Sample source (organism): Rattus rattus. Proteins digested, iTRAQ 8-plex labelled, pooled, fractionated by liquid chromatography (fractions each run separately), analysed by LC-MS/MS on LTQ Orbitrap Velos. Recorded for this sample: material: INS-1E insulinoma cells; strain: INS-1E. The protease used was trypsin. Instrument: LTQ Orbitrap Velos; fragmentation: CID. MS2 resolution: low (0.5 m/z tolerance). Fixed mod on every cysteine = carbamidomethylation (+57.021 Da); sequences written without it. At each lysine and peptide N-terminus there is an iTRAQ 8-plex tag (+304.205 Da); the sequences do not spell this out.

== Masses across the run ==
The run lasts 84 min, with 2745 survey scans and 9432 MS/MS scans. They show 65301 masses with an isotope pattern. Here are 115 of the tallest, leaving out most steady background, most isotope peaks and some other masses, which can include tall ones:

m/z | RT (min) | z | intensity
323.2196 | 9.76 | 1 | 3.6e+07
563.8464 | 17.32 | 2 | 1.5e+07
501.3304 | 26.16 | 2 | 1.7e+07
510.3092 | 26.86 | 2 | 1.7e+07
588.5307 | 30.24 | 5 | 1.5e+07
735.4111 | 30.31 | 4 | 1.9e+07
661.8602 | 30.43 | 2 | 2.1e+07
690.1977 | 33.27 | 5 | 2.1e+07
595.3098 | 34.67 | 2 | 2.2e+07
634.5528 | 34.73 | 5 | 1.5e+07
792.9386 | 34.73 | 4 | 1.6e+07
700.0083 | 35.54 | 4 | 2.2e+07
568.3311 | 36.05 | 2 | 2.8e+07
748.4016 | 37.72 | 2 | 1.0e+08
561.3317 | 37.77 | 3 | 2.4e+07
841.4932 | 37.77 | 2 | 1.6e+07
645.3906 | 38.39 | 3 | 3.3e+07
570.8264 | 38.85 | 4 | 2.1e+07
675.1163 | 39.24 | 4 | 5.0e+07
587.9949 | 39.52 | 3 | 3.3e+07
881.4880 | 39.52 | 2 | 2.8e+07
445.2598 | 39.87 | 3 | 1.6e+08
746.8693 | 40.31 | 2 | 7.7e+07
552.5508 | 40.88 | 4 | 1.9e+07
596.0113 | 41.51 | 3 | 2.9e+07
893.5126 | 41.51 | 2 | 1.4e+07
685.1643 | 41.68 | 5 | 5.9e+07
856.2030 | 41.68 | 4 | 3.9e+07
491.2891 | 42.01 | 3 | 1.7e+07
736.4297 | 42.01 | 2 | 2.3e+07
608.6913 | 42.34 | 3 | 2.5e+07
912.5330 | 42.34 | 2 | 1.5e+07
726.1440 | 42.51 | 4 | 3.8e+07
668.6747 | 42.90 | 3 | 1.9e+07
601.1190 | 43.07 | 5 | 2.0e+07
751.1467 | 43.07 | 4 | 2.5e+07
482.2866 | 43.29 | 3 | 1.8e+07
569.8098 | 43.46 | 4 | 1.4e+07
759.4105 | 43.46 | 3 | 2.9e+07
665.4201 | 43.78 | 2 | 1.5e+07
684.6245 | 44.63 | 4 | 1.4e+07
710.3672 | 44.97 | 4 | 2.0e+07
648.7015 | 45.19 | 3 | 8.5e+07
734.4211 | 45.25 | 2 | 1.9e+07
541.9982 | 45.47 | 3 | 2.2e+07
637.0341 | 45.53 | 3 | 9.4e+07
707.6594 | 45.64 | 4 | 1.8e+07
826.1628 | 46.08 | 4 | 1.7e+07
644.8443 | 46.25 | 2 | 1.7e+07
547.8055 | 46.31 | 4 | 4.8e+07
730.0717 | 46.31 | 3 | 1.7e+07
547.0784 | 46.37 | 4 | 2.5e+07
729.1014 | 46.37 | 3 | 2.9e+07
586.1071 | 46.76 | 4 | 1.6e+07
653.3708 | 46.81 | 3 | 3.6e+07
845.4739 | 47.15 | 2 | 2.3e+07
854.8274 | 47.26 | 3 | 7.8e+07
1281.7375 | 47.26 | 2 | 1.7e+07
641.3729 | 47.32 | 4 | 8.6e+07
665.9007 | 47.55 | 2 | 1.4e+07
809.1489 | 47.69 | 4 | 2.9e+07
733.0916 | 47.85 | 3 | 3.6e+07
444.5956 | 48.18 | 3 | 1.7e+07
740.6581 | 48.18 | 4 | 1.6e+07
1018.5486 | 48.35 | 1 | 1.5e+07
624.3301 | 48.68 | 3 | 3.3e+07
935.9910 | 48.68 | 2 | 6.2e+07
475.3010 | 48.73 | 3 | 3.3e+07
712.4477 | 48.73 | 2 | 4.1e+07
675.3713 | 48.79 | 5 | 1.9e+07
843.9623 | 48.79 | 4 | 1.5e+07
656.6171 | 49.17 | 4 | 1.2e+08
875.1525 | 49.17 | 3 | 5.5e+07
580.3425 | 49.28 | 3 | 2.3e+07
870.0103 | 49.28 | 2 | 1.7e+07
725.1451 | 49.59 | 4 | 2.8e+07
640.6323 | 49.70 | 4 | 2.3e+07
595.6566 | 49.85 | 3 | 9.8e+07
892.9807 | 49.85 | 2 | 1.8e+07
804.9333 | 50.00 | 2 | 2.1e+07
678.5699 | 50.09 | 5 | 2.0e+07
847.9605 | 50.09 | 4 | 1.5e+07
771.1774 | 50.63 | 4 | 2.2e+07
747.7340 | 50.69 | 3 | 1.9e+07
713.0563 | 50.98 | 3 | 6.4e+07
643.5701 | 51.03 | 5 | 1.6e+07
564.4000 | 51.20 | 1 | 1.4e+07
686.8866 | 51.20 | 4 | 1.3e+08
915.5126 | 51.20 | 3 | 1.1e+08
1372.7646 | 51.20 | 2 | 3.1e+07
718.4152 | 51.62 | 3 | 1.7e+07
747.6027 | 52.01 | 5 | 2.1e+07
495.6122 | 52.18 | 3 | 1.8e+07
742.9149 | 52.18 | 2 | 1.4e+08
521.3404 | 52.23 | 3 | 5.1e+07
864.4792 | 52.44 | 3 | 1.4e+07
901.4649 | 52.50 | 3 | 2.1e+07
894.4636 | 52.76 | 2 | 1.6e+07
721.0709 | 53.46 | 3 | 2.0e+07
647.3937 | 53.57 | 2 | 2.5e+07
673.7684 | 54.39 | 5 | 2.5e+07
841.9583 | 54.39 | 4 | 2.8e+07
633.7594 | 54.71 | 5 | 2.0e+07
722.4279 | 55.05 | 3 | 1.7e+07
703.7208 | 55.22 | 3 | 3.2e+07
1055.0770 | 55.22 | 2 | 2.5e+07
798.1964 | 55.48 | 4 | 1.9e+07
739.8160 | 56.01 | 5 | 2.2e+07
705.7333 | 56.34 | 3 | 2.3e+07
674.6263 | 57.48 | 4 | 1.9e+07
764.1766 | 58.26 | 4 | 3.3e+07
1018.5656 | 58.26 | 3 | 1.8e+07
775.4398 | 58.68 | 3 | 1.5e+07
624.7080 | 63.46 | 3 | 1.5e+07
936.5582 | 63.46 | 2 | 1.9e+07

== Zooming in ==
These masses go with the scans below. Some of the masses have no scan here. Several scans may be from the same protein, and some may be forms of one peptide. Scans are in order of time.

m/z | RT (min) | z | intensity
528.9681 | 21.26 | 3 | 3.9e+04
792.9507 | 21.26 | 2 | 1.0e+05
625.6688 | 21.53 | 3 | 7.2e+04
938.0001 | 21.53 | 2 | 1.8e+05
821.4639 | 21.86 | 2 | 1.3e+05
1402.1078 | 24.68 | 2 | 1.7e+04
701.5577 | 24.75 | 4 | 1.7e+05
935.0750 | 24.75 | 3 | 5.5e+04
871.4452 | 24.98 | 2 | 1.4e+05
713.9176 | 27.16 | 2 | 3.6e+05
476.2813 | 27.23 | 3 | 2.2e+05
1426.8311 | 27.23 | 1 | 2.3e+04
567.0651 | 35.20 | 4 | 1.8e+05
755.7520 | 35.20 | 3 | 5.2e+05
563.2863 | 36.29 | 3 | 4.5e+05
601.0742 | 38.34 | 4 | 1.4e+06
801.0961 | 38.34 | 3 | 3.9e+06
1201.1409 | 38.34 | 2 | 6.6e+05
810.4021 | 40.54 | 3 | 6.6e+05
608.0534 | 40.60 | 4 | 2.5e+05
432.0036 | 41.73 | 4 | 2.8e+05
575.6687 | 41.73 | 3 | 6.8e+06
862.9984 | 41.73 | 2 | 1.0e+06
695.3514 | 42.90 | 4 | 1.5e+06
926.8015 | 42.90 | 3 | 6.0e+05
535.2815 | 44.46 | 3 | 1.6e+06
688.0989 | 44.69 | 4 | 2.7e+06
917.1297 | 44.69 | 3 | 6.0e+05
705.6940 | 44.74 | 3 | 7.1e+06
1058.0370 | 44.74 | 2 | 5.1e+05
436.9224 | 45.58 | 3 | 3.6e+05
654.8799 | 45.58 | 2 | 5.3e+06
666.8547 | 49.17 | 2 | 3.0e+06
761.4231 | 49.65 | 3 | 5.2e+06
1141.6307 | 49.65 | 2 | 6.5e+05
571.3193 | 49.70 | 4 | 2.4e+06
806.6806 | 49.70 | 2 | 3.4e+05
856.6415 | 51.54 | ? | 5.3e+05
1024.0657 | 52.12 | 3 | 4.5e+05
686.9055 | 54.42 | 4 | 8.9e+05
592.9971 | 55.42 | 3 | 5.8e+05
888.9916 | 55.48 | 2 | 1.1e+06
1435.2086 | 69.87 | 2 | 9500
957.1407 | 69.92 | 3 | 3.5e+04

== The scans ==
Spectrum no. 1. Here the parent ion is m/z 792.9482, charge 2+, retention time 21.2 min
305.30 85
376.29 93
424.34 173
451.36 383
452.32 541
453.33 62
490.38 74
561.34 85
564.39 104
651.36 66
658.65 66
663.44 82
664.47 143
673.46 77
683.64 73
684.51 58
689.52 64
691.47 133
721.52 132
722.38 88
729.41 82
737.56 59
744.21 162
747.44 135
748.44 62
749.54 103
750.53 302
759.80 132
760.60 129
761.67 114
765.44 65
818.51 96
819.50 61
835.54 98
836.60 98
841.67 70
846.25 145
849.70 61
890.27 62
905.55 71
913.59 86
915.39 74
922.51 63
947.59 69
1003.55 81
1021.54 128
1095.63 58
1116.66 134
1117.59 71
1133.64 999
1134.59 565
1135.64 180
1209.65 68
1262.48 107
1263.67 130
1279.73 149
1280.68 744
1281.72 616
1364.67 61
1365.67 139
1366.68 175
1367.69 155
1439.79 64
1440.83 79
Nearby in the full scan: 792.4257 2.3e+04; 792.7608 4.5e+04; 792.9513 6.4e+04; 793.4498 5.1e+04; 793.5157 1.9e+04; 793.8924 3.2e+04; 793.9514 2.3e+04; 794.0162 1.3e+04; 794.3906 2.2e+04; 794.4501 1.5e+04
Ions assigned: 451.36 = y1 +K, 564.39 = y2 +I, 663.44 = y3 +V, 750.53 = y4 +S, 1095.63 = y7 +ACN, 1209.65 = y8 +N, 376.29 = b1 +A, 490.38 = b2 +N, 561.34 = b3 +A, 721.52 = b4 +C, 835.54 = b5 +N, 922.51 = b6 +S, 1021.54 = b7 +V, 905.55 = b6-NH3, 1003.55 = b7-H2O, 1116.66 = b8-H2O
Shortlist:
* ANACNSVIK | 99%

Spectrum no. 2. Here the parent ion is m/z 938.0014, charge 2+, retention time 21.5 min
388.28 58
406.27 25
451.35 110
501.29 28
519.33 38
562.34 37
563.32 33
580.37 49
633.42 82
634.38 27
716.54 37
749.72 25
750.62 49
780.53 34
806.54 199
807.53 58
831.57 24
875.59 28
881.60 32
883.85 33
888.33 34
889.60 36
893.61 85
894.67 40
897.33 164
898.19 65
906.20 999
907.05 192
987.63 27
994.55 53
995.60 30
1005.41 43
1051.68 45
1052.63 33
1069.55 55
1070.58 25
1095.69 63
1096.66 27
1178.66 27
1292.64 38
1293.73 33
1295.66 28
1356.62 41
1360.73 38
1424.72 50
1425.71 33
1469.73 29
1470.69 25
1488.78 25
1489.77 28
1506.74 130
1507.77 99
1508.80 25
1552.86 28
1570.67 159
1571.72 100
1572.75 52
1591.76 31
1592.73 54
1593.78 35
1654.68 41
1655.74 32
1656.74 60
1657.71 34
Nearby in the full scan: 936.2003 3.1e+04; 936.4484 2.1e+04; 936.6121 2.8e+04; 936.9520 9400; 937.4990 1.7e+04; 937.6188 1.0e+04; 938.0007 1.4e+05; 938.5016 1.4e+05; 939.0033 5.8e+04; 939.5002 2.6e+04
Ions assigned: 451.35 = y1 +K, 580.37 = y2 +E, 806.54 = y4 +PE, 893.61 = y5 +S, 994.55 = y6 +T, 1095.69 = y7 +T, 1356.62 = y9 +NM(ox), 1469.73 = y10 +L, 406.27 = b1 +T, 519.33 = b2 +L, 633.42 = b3 +N, 780.53 = b4 +M(ox), 881.60 = b5 +T, 1069.55 = b7 +TS, 1295.66 = b9 +PE, 1424.72 = b10 +E, 562.34 = y2-H2O, 875.59 = y5-H2O, 501.29 = b2-H2O, 1051.68 = b7-H2O, 634.38 = b3 13C, 807.53 = y4 13C, 894.67 = y5 13C, 995.60 = y6 13C, 1070.58 = b7 13C, 1096.66 = y7 13C, 1425.71 = b10 13C, 1470.69 = y10 13C
Shortlist:
* TLNM(ox)TTSPEEK | 99%

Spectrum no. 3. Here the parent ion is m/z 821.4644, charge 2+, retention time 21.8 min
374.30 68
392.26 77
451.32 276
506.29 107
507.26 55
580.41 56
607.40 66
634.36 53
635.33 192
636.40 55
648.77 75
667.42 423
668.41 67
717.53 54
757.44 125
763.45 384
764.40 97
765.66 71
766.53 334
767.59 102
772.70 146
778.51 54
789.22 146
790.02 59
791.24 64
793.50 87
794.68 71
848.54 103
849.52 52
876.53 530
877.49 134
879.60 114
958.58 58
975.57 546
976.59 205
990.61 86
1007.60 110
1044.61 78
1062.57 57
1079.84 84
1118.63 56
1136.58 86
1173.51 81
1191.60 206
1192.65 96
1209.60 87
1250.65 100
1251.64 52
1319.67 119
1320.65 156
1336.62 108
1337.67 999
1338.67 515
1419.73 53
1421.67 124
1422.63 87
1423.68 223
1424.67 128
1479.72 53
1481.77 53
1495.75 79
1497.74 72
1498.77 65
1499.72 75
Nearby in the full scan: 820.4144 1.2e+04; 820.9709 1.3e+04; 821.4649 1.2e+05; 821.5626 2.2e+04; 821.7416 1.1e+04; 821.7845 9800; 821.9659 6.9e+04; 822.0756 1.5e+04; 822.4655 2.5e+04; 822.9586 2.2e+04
Ions assigned: 451.32 = y1 +K, 580.41 = y2 +E, 667.42 = y3 +S, 766.53 = y4 +V, 879.60 = y5 +I, 1007.60 = y6 +Q, 1136.58 = y7 +E, 1250.65 = y8 +N, 392.26 = b1 +S, 506.29 = b2 +N, 635.33 = b3 +E, 763.45 = b4 +Q, 876.53 = b5 +I, 975.57 = b6 +V, 1062.57 = b7 +S, 1191.60 = b8 +E, 990.61 = y6-NH3, 1118.63 = y7-H2O, 958.58 = b6-NH3, 1044.61 = b7-H2O, 607.40 = a3, 848.54 = a5, 636.40 = b3 13C, 668.41 = y3 13C, 764.40 = b4 13C, 767.59 = y4 13C, 877.49 = b5 13C, 976.59 = b6 13C, 1192.65 = b8 13C, 1251.64 = y8 13C
Shortlist:
* SNEQIVSEK | 99%

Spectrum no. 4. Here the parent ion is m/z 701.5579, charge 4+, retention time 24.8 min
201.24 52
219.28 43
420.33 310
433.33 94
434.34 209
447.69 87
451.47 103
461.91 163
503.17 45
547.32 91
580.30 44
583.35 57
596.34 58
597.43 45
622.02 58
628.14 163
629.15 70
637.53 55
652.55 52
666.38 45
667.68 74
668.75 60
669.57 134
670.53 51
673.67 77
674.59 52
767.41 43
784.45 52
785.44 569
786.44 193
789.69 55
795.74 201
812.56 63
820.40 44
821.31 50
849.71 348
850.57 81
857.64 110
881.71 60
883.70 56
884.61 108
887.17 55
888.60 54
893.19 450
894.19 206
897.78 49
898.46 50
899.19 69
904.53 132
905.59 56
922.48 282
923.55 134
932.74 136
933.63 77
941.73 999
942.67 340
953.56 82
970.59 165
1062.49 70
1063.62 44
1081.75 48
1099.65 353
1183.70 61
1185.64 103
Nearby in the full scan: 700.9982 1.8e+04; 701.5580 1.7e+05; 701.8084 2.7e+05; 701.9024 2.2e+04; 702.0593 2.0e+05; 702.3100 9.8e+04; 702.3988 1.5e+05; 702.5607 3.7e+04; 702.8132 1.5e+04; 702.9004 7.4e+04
Ions assigned: 433.33 = y4, 596.34 = y5 +Y, 1062.49 = y9, 849.71 = y15 2+, 893.19 = y16 2+ +S, 941.73 = y17 2+ +P, 628.14 = y17 3+, 795.74 = y21 3+, 420.33 = b1 +D, 583.35 = b2 +Y, 785.44 = b4 +SD, 922.48 = b5 +H, 461.91 = b5 2+, 666.38 = y6-NH3, 932.74 = y17-H2O 2+, 767.41 = b4-H2O, 904.53 = b5-H2O, 786.44 = b4 13C, 905.59 = b5-H2O 13C, 923.55 = b5 13C, 1063.62 = y9 13C
Shortlist:
* DYSDHPSGGSYRDSYESYGNSR | 99%

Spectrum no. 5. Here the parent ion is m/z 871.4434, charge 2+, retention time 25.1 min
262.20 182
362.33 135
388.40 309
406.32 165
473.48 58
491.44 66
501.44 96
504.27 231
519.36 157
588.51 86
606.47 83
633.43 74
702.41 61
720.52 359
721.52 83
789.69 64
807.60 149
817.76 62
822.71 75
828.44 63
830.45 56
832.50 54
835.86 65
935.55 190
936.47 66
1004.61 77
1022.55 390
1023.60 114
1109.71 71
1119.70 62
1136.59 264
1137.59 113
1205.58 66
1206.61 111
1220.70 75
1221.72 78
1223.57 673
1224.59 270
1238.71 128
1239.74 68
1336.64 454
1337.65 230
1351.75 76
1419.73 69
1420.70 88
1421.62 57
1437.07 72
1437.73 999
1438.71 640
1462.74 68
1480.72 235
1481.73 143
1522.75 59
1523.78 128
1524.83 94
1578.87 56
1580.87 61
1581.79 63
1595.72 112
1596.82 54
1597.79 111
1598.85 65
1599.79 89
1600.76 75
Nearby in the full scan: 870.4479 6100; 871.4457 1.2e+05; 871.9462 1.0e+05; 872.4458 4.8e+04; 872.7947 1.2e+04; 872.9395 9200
Ions assigned: 262.20 = y2 +SR, 504.27 = y4 +LE, 633.43 = y5 +E, 935.55 = y8 +SQS, 1022.55 = y9 +S, 1136.59 = y10 +N, 1223.57 = y11 +S, 1336.64 = y12 +L, 406.32 = b1 +T, 519.36 = b2 +L, 606.47 = b3 +S, 720.52 = b4 +N, 807.60 = b5 +S, 1109.71 = b8 +SQS, 1238.71 = b9 +E, 1351.75 = b10 +L, 1480.72 = b11 +E, 830.45 = y7-H2O, 1119.70 = y10-NH3, 1205.58 = y11-H2O, 1206.61 = y11-NH3, 501.44 = b2-H2O, 588.51 = b3-H2O, 1220.70 = b9-H2O, 1221.72 = b9-NH3, 1462.74 = b11-H2O, 491.44 = a2, 721.52 = b4 13C, 936.47 = y8 13C, 1023.60 = y9 13C, 1137.59 = y10 13C, 1224.59 = y11 13C, 1239.74 = b9 13C, 1337.65 = y12 13C, 1481.73 = b11 13C
Shortlist:
* TLSNSSQSELESR | 99%

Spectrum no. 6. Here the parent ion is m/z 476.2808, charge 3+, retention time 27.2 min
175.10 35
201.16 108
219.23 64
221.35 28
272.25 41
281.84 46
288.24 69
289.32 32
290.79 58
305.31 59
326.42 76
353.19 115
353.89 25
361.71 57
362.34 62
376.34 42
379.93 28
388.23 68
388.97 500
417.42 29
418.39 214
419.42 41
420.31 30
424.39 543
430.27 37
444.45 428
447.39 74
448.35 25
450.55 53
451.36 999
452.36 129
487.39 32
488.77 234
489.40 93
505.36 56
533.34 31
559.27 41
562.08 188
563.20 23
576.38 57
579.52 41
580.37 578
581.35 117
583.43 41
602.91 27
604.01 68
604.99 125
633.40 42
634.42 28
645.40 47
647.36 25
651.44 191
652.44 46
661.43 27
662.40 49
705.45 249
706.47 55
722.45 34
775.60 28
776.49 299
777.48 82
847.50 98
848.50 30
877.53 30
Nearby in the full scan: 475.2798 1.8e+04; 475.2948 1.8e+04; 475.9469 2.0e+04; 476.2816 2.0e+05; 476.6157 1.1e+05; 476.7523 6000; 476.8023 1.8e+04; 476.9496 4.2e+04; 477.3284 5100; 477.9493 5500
Ions assigned: 451.36 = y1 +K, 580.37 = y2 +E, 651.44 = y3 +A, 722.45 = y4 +A, 361.71 = y4 2+, 418.39 = b1 +L, 576.38 = b3 +SA, 705.45 = b4 +E, 776.49 = b5 +A, 388.97 = b5 2+, 847.50 = b6 +A, 424.39 = b6 2+, 488.77 = b7 2+ +E, 633.40 = y3-H2O, 487.39 = b2-H2O, 419.42 = b1 13C, 452.36 = y1 13C, 581.35 = y2 13C, 652.44 = y3 13C, 706.47 = b4 13C, 777.48 = b5 13C, 848.50 = b6 13C
Shortlist:
* LSAEAAEK | 99%

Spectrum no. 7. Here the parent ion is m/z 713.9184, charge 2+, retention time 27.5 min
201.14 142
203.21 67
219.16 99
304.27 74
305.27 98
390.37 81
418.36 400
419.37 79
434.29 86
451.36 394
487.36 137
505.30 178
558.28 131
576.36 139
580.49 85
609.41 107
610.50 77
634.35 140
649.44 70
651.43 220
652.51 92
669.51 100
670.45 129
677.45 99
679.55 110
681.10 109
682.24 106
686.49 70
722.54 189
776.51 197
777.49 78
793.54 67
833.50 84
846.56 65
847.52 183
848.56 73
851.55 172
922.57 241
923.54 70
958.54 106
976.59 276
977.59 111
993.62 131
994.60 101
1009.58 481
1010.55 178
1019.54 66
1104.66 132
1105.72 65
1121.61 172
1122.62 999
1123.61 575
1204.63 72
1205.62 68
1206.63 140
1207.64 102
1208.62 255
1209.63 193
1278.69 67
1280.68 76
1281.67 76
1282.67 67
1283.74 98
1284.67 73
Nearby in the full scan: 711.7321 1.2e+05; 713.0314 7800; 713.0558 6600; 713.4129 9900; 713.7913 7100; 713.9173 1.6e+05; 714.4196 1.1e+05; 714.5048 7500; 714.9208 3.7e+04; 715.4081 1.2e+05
The same neutral mass as scan 6, in a different charge state and at about the same time. The peaks in common include that scan's b1, b3, b5, b6, y1, y2, y3 and y4.
Ions assigned: 451.36 = y1 +K, 580.49 = y2 +E, 651.43 = y3 +A, 722.54 = y4 +A, 851.55 = y5 +E, 922.57 = y6 +A, 1009.58 = y7 +S, 418.36 = b1 +L, 576.36 = b3 +SA, 776.51 = b5 +EA, 847.52 = b6 +A, 976.59 = b7 +E, 434.29 = y1-NH3, 634.35 = y3-NH3, 833.50 = y5-H2O, 487.36 = b2-H2O, 958.54 = b7-H2O, 390.37 = a1, 677.45 = a4, 505.30 = b2 or y7 2+, 419.37 = b1 13C, 652.51 = y3 13C, 777.49 = b5 13C, 848.56 = b6 13C, 923.54 = y6 13C, 977.59 = b7 13C, 1010.55 = y7 13C
Shortlist:
* LSAEAAEK | 99%

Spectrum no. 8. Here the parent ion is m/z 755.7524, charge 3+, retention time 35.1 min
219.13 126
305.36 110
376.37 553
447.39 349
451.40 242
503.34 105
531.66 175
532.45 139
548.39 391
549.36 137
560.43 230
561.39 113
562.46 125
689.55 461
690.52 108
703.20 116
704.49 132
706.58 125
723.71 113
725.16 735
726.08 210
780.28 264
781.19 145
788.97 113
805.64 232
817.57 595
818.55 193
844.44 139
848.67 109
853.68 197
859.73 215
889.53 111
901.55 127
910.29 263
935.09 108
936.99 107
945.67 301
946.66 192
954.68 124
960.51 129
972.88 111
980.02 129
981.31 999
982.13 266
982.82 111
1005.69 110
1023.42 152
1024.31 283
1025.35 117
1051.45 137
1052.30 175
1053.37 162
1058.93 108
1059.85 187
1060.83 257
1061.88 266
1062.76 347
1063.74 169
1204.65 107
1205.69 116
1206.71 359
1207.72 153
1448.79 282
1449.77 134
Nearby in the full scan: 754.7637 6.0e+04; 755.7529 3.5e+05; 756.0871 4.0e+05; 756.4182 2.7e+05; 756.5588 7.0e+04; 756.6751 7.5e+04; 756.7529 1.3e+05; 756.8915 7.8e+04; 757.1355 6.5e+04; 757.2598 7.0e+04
Ions assigned: 451.40 = y1 +K, 548.39 = y2 +P, 704.49 = y3 +R, 805.64 = y4 +T, 1005.69 = y6 +SL, 1062.76 = y7 +G, 1448.79 = y10 +PCE, 725.16 = y10 2+, 788.97 = y11 2+ +Q, 853.68 = y12 2+ +E, 910.29 = y13 2+ +L, 945.67 = y14 2+ +A, 376.37 = b1 +A, 447.39 = b2 +A, 560.43 = b3 +L, 689.55 = b4 +E, 817.57 = b5 +Q, 859.73 = b13 2+, 549.36 = y2 13C, 561.39 = b3 13C, 690.52 = b4 13C, 818.55 = b5 13C, 1063.74 = y7 13C, 1449.77 = y10 13C
Shortlist:
* AALEQPCEGSLTRPK | 99%

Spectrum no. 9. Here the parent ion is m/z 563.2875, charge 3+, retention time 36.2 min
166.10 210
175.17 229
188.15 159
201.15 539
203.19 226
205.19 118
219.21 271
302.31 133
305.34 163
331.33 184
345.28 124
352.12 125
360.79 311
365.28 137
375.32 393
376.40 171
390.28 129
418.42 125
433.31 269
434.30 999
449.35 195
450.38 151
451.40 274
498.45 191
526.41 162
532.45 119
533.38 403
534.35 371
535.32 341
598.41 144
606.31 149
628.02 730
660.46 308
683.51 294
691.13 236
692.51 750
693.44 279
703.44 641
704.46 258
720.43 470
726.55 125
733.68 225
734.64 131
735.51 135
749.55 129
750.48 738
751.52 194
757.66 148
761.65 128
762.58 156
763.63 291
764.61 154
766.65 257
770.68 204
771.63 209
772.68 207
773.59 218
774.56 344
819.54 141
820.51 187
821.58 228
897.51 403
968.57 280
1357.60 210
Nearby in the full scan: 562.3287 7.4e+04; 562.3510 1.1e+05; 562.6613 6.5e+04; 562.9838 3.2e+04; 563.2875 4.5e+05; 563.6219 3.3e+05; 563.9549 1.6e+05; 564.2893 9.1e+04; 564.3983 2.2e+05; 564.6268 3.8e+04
Ions assigned: 175.17 = y1 +R, 331.33 = y2 +R, 720.43 = y5 +PYE, 360.79 = y5 2+, 498.45 = y8 2+ +GFA, 628.02 = y10 2+ +VC, 434.30 = b1 +E, 750.48 = b4 +VCG, 897.51 = b5 +F, 449.35 = b5 2+, 968.57 = b6 +A, 1357.60 = b9 +PYE, 757.66 = b10 2+ +R, 533.38 = b2 or b7 2+, 751.52 = b4 13C
Shortlist:
* EVCGFAPYERR | 99%

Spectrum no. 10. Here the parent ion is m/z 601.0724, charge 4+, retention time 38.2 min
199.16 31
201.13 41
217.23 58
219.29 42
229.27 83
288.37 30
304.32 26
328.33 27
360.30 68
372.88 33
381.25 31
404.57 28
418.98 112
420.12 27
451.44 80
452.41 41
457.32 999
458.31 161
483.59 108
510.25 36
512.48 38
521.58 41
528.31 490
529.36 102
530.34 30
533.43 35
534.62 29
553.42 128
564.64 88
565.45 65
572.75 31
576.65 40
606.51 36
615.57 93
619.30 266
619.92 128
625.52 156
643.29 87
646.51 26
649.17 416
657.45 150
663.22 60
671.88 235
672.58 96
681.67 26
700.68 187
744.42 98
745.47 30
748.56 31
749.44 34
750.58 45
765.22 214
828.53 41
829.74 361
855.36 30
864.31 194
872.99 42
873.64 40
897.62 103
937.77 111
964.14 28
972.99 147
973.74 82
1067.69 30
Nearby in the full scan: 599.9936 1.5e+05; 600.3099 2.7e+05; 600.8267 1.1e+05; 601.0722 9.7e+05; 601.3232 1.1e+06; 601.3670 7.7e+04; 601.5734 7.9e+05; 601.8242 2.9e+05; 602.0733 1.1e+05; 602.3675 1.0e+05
Ions assigned: 360.30 = y3 +GQR, 457.32 = y4 +P, 229.27 = y4 2+, 528.31 = y5 +A, 657.45 = y6 +E, 744.42 = y7 +S, 372.88 = y7 2+, 418.98 = b2 2+ +KV, 483.59 = b3 2+ +E, 615.57 = b5 2+ +YT, 671.88 = b6 2+ +L, 700.68 = b7 2+ +G, 765.22 = b8 2+ +E, 829.74 = b9 2+ +E, 872.99 = b10 2+ +S, 972.99 = b12 2+ +EA, 864.31 = b10-H2O 2+, 937.77 = b11 2+ or a3, 458.31 = y4 13C, 529.36 = y5 13C, 745.47 = y7 13C
Shortlist:
* KVEYTLGEESEAPGQR | 99%

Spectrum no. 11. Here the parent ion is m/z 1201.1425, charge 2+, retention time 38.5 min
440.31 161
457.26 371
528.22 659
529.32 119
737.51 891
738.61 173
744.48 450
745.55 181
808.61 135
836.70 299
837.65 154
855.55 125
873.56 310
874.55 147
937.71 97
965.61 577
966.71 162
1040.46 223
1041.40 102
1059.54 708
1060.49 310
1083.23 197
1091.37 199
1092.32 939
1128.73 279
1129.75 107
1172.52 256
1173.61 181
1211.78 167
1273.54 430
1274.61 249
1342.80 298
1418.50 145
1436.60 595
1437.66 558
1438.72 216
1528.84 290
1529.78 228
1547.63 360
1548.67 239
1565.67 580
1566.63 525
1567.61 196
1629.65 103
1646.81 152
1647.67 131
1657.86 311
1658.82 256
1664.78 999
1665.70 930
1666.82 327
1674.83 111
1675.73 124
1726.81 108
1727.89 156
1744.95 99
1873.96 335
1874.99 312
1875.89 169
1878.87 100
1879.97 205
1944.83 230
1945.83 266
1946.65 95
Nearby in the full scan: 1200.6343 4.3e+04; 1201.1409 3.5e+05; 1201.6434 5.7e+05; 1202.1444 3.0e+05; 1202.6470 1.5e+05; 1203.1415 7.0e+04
Same neutral mass as scan 10, at another charge and at about the same time. Shared peaks include scan 10's y4, y5 and y7.
Ions assigned: 457.26 = y4, 528.22 = y5 +A, 744.48 = y7 +SE, 873.56 = y8 +E, 1059.54 = y10 +GE, 1172.52 = y11 +L, 1273.54 = y12 +T, 1436.60 = y13 +Y, 1565.67 = y14 +E, 1664.78 = y15 +V, 737.51 = b1 +K, 836.70 = b2 +V, 965.61 = b3 +E, 1128.73 = b4 +Y, 1342.80 = b6 +TL, 1528.84 = b8 +GE, 1657.86 = b9 +E, 1744.95 = b10 +S, 1873.96 = b11 +E, 440.31 = y4-NH3, 1646.81 = y15-H2O, 1211.78 = b5-H2O, 1727.89 = b10-NH3, 808.61 = a2, 937.71 = a3 or b11 2+, 529.32 = y5 13C, 738.61 = b1 13C, 745.55 = y7 13C, 837.65 = b2 13C, 874.55 = y8 13C, 966.71 = b3 13C, 1060.49 = y10 13C, 1129.75 = b4 13C, 1173.61 = y11 13C, 1274.61 = y12 13C, 1437.66 = y13 13C, 1529.78 = b8 13C, 1566.63 = y14 13C, 1647.67 = y15-H2O 13C, 1658.82 = b9 13C, 1665.70 = y15 13C, 1874.99 = b11 13C
Shortlist:
* KVEYTLGEESEAPGQR | 99%

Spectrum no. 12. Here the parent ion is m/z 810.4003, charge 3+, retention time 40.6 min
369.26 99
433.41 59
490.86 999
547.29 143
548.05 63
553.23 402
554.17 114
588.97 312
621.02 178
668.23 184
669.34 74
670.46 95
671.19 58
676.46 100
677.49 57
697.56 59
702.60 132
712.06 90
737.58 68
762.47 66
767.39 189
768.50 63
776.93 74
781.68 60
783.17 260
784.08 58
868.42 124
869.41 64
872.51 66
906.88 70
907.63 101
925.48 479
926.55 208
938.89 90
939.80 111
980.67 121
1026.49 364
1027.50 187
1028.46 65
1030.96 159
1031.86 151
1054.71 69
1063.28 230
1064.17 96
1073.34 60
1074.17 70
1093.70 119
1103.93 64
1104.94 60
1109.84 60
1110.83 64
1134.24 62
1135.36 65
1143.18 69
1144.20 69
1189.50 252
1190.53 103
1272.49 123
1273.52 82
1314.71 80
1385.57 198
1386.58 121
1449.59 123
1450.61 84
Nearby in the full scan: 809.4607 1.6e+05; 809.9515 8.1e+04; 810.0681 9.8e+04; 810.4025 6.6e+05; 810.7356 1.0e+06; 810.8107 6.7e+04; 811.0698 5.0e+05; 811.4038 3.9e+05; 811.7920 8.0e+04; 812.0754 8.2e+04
Ions assigned: 553.23 = y3 +CW(diox)R, 668.23 = y4 +D, 767.39 = y5 +V, 868.42 = y6 +T, 925.48 = y7 +G, 1026.49 = y8 +T, 1189.50 = y9 +Y, 1449.59 = y11 +IM(ox), 783.17 = y12 2+ +D, 737.58 = b1 +K, 369.26 = b1 2+, 433.41 = b3 2+ +GA, 980.67 = b4 +D, 490.86 = b4 2+, 1093.70 = b5 +I, 547.29 = b5 2+, 621.02 = b6 2+ +M(ox), 702.60 = b7 2+ +Y, 781.68 = b9 2+ +TG, 938.89 = b12 2+ +TVD, 872.51 = b11-H2O 2+, 554.17 = y3 13C, 669.34 = y4 13C, 768.50 = y5 13C, 869.41 = y6 13C, 926.55 = y7 13C, 1027.50 = y8 13C, 1190.53 = y9 13C, 1450.61 = y11 13C
Shortlist:
* KGADIM(ox)YTGTVDCW(diox)R | 90%

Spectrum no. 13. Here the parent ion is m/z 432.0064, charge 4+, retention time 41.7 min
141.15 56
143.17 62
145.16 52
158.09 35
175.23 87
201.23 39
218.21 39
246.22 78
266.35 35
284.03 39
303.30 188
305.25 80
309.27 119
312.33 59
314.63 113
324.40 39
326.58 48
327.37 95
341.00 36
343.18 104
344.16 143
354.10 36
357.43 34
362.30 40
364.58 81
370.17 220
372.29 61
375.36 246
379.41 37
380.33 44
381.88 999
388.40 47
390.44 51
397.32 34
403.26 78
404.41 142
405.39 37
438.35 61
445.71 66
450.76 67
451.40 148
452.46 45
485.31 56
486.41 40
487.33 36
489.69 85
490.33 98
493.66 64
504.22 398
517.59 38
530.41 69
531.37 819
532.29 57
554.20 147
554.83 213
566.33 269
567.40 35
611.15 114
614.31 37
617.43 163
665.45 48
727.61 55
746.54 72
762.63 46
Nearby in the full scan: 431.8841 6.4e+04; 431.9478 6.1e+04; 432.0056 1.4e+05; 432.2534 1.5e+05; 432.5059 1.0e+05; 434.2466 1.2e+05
Ions assigned: 175.23 = y1 +R, 246.22 = y2 +A, 375.36 = y3 +E, 504.22 = y4 +E, 617.43 = y5 +L, 309.27 = y5 2+, 746.54 = y6 +E, 438.35 = y7 2+ +E, 490.33 = b3 2+ +LKE, 554.83 = b4 2+ +E, 390.44 = a1
Shortlist:
* LKEELEEAR | 95%

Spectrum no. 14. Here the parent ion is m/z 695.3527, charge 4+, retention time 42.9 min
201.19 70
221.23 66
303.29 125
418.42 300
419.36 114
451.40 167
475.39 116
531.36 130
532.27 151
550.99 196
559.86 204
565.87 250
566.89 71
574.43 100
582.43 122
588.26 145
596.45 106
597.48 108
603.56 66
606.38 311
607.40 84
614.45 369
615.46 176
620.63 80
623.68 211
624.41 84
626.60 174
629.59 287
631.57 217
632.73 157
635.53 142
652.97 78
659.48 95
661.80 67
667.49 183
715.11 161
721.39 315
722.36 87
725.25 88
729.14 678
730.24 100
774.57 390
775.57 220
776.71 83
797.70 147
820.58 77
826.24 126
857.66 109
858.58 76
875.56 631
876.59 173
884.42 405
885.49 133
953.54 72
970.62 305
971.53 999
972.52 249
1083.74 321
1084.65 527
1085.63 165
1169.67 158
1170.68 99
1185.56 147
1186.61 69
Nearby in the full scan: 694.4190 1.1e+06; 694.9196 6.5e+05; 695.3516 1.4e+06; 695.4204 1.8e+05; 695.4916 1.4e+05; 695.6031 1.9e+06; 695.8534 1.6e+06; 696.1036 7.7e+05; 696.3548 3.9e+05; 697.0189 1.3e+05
Ions assigned: 303.29 = y2 +QR, 606.38 = y5 +SSE, 721.39 = y6 +D, 884.42 = y7 +Y, 971.53 = y8 +S, 1084.65 = y9 +L, 1185.56 = y10 +T, 661.80 = y11 2+ +H, 635.53 = y16 3+, 475.39 = b2 +GI, 574.43 = b3 +V, 631.57 = b4 +G, 875.56 = b6 +ED, 729.14 = b11 2+, 797.70 = b12 2+ +H, 532.27 = b12 3+, 953.54 = y8-H2O, 652.97 = y11-H2O 2+, 607.40 = y5 13C, 722.36 = y6 13C, 876.59 = b6 13C, 885.49 = y7 13C, 972.52 = y8 13C, 1085.63 = y9 13C, 1186.61 = y10 13C
Shortlist:
* GIVGEDTRNPLHTLSYDSSEQR | 99%

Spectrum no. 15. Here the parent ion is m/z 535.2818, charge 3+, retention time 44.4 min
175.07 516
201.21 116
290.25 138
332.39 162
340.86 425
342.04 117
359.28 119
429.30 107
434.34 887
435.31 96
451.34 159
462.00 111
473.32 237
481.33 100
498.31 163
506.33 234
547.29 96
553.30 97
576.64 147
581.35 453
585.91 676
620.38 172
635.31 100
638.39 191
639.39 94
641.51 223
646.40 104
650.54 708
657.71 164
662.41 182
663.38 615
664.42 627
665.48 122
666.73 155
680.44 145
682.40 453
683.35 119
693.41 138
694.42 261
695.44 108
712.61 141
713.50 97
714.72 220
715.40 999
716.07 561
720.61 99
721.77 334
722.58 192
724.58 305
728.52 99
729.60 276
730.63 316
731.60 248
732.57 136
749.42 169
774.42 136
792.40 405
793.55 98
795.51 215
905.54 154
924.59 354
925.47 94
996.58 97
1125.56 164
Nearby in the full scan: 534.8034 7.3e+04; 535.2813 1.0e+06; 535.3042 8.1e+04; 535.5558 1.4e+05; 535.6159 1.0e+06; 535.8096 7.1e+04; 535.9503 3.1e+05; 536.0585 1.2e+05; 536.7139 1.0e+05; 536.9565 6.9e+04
Ions assigned: 175.07 = y1 +R, 290.25 = y2 +D, 680.44 = y5 +FSR, 340.86 = y5 2+, 462.00 = y7 2+ +LE, 585.91 = y9 2+ +FT, 434.34 = b1 +E, 581.35 = b2 +F, 682.40 = b3 +T, 795.51 = b4 +L, 924.59 = b5 +E, 715.40 = b9 2+, 429.30 = y3-NH3, 662.41 = y5-H2O, 664.42 = b3-H2O, 553.30 = a2, 435.31 = b1 13C, 665.48 = b3-H2O 13C, 683.35 = b3 13C, 925.47 = b5 13C
Shortlist:
* EFTLEFSRDR | 99%

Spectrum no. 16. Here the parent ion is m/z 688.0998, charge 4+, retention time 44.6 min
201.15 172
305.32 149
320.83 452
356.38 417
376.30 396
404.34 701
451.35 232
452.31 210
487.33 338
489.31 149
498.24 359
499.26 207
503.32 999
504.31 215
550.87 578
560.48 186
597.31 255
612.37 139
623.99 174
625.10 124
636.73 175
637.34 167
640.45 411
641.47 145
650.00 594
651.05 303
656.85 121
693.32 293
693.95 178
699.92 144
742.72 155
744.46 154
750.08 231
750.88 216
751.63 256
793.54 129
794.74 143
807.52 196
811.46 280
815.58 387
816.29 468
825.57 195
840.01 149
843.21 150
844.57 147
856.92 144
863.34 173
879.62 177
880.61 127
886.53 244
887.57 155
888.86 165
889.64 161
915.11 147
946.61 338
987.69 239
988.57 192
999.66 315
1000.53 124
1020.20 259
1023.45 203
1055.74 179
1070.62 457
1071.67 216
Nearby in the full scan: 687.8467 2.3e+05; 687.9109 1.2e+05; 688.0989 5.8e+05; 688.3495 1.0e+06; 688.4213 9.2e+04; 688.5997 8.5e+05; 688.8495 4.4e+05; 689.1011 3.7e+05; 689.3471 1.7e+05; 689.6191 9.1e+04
Ions assigned: 498.24 = y3 +YCR, 597.31 = y4 +V, 550.87 = y6 2+ +KA, 815.58 = y11 2+, 888.86 = y12 2+ +M(ox), 946.61 = y13 2+ +D, 1020.20 = y14 2+ +F, 1055.74 = y15 2+ +A, 404.34 = b1 +V, 503.32 = b2 +V, 640.45 = b3 +H, 320.83 = b3 2+, 356.38 = b4 2+ +A, 487.33 = b6 2+ +FD, 825.57 = b12 2+, 376.30 = a1, 612.37 = a3, 504.31 = b2 13C, 641.47 = b3 13C
Shortlist:
* VVHAFDM(ox)EDLGDKAVYCR | 99%

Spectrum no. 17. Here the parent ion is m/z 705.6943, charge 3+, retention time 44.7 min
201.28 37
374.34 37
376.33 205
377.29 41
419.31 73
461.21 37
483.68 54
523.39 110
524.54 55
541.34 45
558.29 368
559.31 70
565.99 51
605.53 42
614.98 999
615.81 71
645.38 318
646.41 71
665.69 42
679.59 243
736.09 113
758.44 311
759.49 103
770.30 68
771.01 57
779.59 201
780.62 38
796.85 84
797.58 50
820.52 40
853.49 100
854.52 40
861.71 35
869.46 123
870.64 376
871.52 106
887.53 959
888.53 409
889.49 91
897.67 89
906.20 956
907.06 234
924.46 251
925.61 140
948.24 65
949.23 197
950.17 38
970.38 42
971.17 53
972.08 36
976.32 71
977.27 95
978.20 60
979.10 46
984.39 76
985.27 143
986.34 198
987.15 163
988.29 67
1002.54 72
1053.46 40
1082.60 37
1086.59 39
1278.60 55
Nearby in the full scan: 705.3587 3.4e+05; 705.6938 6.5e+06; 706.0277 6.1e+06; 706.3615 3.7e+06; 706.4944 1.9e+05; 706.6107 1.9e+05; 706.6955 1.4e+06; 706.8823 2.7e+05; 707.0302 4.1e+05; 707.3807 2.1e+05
Ions assigned: 374.34 = y3 +AQR, 461.21 = y4 +S, 558.29 = y5 +P, 645.38 = y6 +S, 758.44 = y7 +L, 887.53 = y8 +E, 1002.54 = y9 +D, 1278.60 = y11 +EF, 796.85 = y14 2+ +TGR, 870.64 = y15 2+ +F, 376.33 = b1 +A, 523.39 = b2 +F, 419.31 = b5 2+ +TGR, 614.98 = b8 2+ +EFD, 679.59 = b9 2+ +E, 736.09 = b10 2+ +L, 779.59 = b11 2+ +S, 971.17 = b15 2+, 541.34 = y5-NH3, 869.46 = y8-H2O, 820.52 = b5-NH3, 377.29 = b1 13C, 559.31 = y5 13C, 646.41 = y6 13C, 759.49 = y7 13C, 888.53 = y8 13C
Shortlist:
* AFTGREFDELSPSAQR | 99%

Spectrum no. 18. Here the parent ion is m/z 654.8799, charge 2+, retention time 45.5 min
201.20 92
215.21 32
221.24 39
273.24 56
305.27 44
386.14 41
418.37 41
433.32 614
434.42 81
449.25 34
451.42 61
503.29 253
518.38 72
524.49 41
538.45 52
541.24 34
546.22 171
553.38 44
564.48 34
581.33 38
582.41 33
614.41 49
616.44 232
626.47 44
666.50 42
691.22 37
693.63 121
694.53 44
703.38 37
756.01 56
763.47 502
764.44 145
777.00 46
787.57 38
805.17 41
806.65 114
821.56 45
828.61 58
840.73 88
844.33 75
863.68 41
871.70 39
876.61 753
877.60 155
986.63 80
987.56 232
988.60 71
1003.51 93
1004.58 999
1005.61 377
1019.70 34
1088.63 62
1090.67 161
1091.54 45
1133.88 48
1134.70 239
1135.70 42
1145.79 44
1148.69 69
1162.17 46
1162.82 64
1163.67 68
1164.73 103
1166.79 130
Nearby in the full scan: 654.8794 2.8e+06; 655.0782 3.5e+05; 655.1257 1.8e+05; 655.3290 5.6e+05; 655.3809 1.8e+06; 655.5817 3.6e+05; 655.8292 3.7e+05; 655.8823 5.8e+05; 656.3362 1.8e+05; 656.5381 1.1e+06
Ions assigned: 503.29 = y5, 616.44 = y6 +L, 763.47 = y7 +F, 876.61 = y8 +I, 433.32 = b1 +Q, 546.22 = b2 +I, 693.63 = b3 +F, 806.65 = b4 +L, 863.68 = b5 +G, 1019.70 = b7 +GV, 1134.70 = b8 +D, 273.24 = y2-NH3, 518.38 = a2, 434.42 = b1 13C, 694.53 = b3 13C, 764.44 = y7 13C, 877.60 = y8 13C, 1135.70 = b8 13C
Shortlist:
* QIFLGGVDR | 99%

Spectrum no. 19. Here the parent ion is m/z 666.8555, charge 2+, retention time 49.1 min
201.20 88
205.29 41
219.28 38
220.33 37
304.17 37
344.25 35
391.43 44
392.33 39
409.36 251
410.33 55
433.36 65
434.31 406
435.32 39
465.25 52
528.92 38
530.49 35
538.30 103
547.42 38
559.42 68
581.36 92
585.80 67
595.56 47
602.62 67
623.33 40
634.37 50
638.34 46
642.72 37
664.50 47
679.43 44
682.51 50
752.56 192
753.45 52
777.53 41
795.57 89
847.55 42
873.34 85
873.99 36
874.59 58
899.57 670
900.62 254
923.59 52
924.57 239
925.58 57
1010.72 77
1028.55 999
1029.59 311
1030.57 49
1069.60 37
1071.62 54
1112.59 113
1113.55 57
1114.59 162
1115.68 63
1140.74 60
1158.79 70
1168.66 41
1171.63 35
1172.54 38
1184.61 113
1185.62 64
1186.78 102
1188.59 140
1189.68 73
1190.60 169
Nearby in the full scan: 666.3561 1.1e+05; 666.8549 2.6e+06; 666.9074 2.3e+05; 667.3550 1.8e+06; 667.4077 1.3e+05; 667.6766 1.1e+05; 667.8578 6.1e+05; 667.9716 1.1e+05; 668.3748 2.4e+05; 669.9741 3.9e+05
Against scan 15, the neutral mass is about 271.13 Da lighter. Shared peaks include that scan's b1, b2, b3, b4 and b5. Shifted by that mass: scan 15's y5 to 409.36 (y3 here).
Ions assigned: 409.36 = y3 +FSR, 538.30 = y4 +E, 752.56 = y6 +TL, 899.57 = y7 +F, 434.31 = b1 +E, 581.36 = b2 +F, 682.51 = b3 +T, 795.57 = b4 +L, 924.57 = b5 +E, 1071.62 = b6 +F, 1158.79 = b7 +S, 634.37 = y5-NH3, 664.50 = b3-H2O, 777.53 = b4-H2O, 1140.74 = b7-H2O, 410.33 = y3 13C, 435.32 = b1 13C, 753.45 = y6 13C, 900.62 = y7 13C, 925.58 = b5 13C
Shortlist:
* EFTLEFSR | 99%

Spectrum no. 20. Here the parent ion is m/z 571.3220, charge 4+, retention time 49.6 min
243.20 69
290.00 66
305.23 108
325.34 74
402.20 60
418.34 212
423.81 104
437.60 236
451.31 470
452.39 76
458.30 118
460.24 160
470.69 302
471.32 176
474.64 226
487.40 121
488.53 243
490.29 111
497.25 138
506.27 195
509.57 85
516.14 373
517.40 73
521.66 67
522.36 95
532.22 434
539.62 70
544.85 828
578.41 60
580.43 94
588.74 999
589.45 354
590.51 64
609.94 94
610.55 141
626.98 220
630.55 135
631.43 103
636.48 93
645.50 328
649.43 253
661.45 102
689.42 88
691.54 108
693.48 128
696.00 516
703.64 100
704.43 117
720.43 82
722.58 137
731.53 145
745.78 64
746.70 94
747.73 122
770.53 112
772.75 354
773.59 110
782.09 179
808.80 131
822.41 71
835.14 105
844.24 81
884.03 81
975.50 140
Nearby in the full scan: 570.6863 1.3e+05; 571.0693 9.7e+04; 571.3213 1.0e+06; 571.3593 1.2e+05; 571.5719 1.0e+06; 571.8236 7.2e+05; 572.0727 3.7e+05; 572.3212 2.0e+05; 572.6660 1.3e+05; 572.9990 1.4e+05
Ions assigned: 516.14 = y4, 588.74 = y7 2+ +LDK, 645.50 = y8 2+ +I, 696.00 = y9 2+ +T, 731.53 = y10 2+ +A, 782.09 = y11 2+ +T, 418.34 = b1 +L, 578.41 = b2 +C, 649.43 = b3 +A, 325.34 = b3 2+, 720.43 = b4 +A, 497.25 = b7 2+ +TAT, 610.55 = b9 2+ +IL, 884.03 = b11 2+ +DK, 402.20 = y3-NH3, 544.85 = b8-H2O 2+
Shortlist:
* LCAATATILDKPEDR | 99%

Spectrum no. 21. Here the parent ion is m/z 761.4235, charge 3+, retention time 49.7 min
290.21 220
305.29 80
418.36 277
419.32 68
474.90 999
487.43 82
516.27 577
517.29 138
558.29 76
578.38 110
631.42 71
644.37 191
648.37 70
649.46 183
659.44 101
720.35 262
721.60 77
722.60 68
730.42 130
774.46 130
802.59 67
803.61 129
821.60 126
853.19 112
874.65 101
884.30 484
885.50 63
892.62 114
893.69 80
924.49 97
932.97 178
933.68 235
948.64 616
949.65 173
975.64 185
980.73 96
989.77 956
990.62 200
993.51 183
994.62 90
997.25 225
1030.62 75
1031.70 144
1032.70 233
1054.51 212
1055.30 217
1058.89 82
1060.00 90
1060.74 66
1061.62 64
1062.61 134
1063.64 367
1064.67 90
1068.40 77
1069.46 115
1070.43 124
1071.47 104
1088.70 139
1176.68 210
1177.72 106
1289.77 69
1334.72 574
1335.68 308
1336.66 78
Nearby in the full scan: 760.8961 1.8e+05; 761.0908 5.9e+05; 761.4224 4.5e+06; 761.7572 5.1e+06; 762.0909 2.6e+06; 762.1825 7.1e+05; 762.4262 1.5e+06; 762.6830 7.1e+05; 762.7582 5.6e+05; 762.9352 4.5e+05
Same neutral mass as scan 20, at another charge and at about the same time. The peaks in common include that scan's b1, b2, b3, b4, b11 2+ and y4.
Ions assigned: 290.21 = y2 +DR, 516.27 = y4 +PE, 948.64 = y5 +K, 474.90 = y5 2+, 1063.64 = y6 +D, 1176.68 = y7 +L, 1289.77 = y8 +I, 853.19 = y13 2+, 418.36 = b1 +L, 578.38 = b2 +C, 649.46 = b3 +A, 720.35 = b4 +A, 821.60 = b5 +T, 892.62 = b6 +A, 993.51 = b7 +T, 1334.72 = b10 +ILD, 884.30 = b11 2+ +K, 997.25 = b13 2+ +PE, 1054.51 = b14 2+ +D, 631.42 = b3-H2O, 1088.70 = b8-H2O, 932.97 = y14 2+ or b12 2+, 517.29 = y4 13C, 893.69 = b6 13C, 949.65 = y5 13C, 994.62 = b7 13C, 1064.67 = y6 13C, 1177.72 = y7 13C, 1335.68 = b10 13C
Shortlist:
* LCAATATILDKPEDR | 99%

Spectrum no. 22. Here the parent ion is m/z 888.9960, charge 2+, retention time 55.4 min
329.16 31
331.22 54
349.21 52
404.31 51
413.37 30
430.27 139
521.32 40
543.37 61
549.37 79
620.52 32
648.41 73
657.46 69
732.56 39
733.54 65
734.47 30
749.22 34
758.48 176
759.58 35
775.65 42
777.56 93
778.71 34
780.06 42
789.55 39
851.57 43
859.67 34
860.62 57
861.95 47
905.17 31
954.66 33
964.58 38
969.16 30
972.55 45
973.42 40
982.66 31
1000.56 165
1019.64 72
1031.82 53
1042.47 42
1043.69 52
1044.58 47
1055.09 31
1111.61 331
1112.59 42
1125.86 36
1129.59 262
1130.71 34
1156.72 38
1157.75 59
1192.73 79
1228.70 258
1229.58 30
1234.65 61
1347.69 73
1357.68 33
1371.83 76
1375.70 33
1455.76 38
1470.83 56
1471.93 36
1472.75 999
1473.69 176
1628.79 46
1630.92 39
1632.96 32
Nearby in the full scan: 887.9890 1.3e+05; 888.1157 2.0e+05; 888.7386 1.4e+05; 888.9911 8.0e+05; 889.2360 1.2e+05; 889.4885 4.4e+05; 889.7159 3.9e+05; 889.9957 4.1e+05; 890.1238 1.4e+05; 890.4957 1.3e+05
Ions assigned: 430.27 = y4, 543.37 = y5 +L, 657.46 = y6 +N, 758.48 = y7 +T, 1000.56 = y9 +LE, 1129.59 = y10 +E, 1228.70 = y11 +V, 1375.70 = y12 +F, 549.37 = b2 +PF, 648.41 = b3 +V, 777.56 = b4 +E, 1019.64 = b6 +LE, 1234.65 = b8 +TN, 1347.69 = b9 +L, 982.66 = y9-H2O, 1111.61 = y10-H2O, 1357.68 = y12-H2O, 521.32 = a2, 620.52 = a3, 778.71 = b4 13C, 1130.71 = y10 13C, 1229.58 = y11 13C
Shortlist:
* PFVELETNLPASR | 99%

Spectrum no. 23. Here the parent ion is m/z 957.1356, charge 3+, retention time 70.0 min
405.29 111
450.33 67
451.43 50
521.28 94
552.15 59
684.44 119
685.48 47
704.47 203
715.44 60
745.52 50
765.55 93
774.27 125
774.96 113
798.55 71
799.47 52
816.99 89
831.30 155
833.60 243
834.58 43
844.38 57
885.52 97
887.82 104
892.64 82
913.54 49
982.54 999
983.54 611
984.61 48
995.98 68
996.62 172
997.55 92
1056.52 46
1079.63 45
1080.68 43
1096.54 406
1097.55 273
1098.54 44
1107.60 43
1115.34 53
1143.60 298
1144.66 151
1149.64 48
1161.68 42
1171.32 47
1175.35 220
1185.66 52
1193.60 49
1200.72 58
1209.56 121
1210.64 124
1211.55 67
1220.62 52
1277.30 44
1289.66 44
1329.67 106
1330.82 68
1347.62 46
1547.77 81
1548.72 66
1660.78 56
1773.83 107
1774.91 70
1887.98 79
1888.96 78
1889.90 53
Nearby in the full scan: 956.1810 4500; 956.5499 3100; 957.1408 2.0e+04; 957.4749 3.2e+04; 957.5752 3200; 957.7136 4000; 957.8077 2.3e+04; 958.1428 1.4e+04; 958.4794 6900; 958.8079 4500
Ions assigned: 450.33 = y3 +FQR, 521.28 = y4 +A, 684.44 = y5 +Y, 798.55 = y6 +N, 885.52 = y7 +S, 982.54 = y8 +P, 1096.54 = y9 +N, 1209.56 = y10 +L, 704.47 = b4, 833.60 = b5 +E, 996.62 = b6 +Y, 1143.60 = b7 +F, 1200.72 = b8 +G, 1329.67 = b9 +E, 1547.77 = b10 +W(diox), 774.27 = b10 2+, 1660.78 = b11 +I, 831.30 = b11 2+, 1773.83 = b12 +L, 887.82 = b12 2+, 1887.98 = b13 +N, 1175.35 = b17 2+, 1210.64 = b18 2+ +A, 765.55 = b10-H2O 2+, 685.48 = y5 13C, 834.58 = b5 13C, 983.54 = y8 13C, 997.55 = b6 13C, 1097.55 = y9 13C, 1144.66 = b7 13C, 1330.82 = b9 13C, 1548.72 = b10 13C, 1774.91 = b12 13C, 1888.96 = b13 13C
Shortlist:
* TQAVEYFGEW(diox)ILNPSNYAFQR | 90%

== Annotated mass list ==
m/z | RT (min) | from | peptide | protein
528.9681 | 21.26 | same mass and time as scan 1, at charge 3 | ANACNSVIK | Atp2a2
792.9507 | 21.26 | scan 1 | ANACNSVIK | Atp2a2
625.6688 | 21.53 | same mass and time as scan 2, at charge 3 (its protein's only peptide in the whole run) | TLNM(ox)TTSPEEK | Gmps (rests on one peptide)
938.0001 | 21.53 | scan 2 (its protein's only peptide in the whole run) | TLNM(ox)TTSPEEK | Gmps (rests on one peptide)
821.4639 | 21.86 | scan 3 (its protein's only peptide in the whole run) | SNEQIVSEK | Cast (rests on one peptide)
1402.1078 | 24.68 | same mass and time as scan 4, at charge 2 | DYSDHPSGGSYRDSYESYGNSR | Rbmx
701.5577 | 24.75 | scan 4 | DYSDHPSGGSYRDSYESYGNSR | Rbmx
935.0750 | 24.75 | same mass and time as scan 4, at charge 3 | DYSDHPSGGSYRDSYESYGNSR | Rbmx
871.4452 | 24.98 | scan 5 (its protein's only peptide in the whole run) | TLSNSSQSELESR | Golga5 (rests on one peptide)
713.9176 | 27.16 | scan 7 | LSAEAAEK | Mcm5
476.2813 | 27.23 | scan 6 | LSAEAAEK | Mcm5
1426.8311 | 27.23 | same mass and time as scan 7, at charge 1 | LSAEAAEK | Mcm5
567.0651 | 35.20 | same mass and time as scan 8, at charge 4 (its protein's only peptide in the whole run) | AALEQPCEGSLTRPK | Cplx2 (rests on one peptide)
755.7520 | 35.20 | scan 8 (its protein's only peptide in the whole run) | AALEQPCEGSLTRPK | Cplx2 (rests on one peptide)
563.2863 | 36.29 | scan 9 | EVCGFAPYERR | 60S ribosomal protein L36 (A0ABK0LSU1)
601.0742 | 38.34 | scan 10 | KVEYTLGEESEAPGQR | Eif4g1
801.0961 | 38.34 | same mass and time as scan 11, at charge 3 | KVEYTLGEESEAPGQR | Eif4g1
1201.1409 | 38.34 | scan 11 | KVEYTLGEESEAPGQR | Eif4g1
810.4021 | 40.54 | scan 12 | KGADIM(ox)YTGTVDCW(diox)R | Slc25a4
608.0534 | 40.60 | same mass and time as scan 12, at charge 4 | KGADIM(ox)YTGTVDCW(diox)R | Slc25a4
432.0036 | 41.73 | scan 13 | LKEELEEAR | Eif4g1
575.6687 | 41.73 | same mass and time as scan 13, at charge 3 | LKEELEEAR | Eif4g1
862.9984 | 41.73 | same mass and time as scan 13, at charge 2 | LKEELEEAR | Eif4g1
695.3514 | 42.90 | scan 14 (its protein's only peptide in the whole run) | GIVGEDTRNPLHTLSYDSSEQR | Sphkap (rests on one peptide)
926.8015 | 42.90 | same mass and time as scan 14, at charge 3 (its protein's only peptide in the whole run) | GIVGEDTRNPLHTLSYDSSEQR | Sphkap (rests on one peptide)
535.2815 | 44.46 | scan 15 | EFTLEFSRDR | Atp2a2 (or a close relative)
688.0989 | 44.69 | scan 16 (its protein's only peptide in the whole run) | VVHAFDM(ox)EDLGDKAVYCR | Cisd1 (rests on one peptide)
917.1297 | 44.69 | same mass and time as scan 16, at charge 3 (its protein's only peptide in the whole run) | VVHAFDM(ox)EDLGDKAVYCR | Cisd1 (rests on one peptide)
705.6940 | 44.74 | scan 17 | AFTGREFDELSPSAQR | Atp2a2
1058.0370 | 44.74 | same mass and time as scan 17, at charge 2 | AFTGREFDELSPSAQR | Atp2a2
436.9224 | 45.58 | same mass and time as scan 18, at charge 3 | QIFLGGVDR | Slc25a4
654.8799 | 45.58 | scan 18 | QIFLGGVDR | Slc25a4
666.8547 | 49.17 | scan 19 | EFTLEFSR | Atp2a2 (or a close relative)
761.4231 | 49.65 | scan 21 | LCAATATILDKPEDR | Ddt
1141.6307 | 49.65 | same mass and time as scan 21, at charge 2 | LCAATATILDKPEDR | Ddt
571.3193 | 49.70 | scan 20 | LCAATATILDKPEDR | Ddt
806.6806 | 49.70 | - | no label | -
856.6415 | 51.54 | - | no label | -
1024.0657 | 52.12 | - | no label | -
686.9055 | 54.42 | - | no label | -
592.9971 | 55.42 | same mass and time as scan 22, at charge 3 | PFVELETNLPASR | Ddt
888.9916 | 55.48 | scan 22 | PFVELETNLPASR | Ddt
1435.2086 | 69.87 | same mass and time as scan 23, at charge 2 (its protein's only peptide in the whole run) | TQAVEYFGEW(diox)ILNPSNYAFQR | Madd (rests on one peptide)
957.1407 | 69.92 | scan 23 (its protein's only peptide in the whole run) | TQAVEYFGEW(diox)ILNPSNYAFQR | Madd (rests on one peptide)

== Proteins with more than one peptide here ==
- Scans 1, 15, 17 and 19: 4 peptides of Sarcoplasmic/endoplasmic reticulum calcium ATPase 2 (Atp2a2, P11507, Rattus norvegicus). These scans cover residues 468-476, 482-491 and 651-666 of its 1043 residues. 2 of the peptides could also come from a close relative.
- Scans 10, 11 and 13: 2 peptides of Eukaryotic translation initiation factor 4 gamma 1 (Eif4g1, D3ZU13, Rattus norvegicus). These scans cover residues 883-891 and 1420-1435 of its 1599 residues.
- Scans 12 and 18: 2 peptides of ADP/ATP translocase 1 (Slc25a4, Q05962, Rattus norvegicus). These scans cover residues 97-105 and 245-259 of its 298 residues.
- Scans 20, 21 and 22: 2 peptides of D-dopachrome decarboxylase (Ddt, P80254, Rattus norvegicus). These scans cover residues 2-14 and 23-37 of its 118 residues.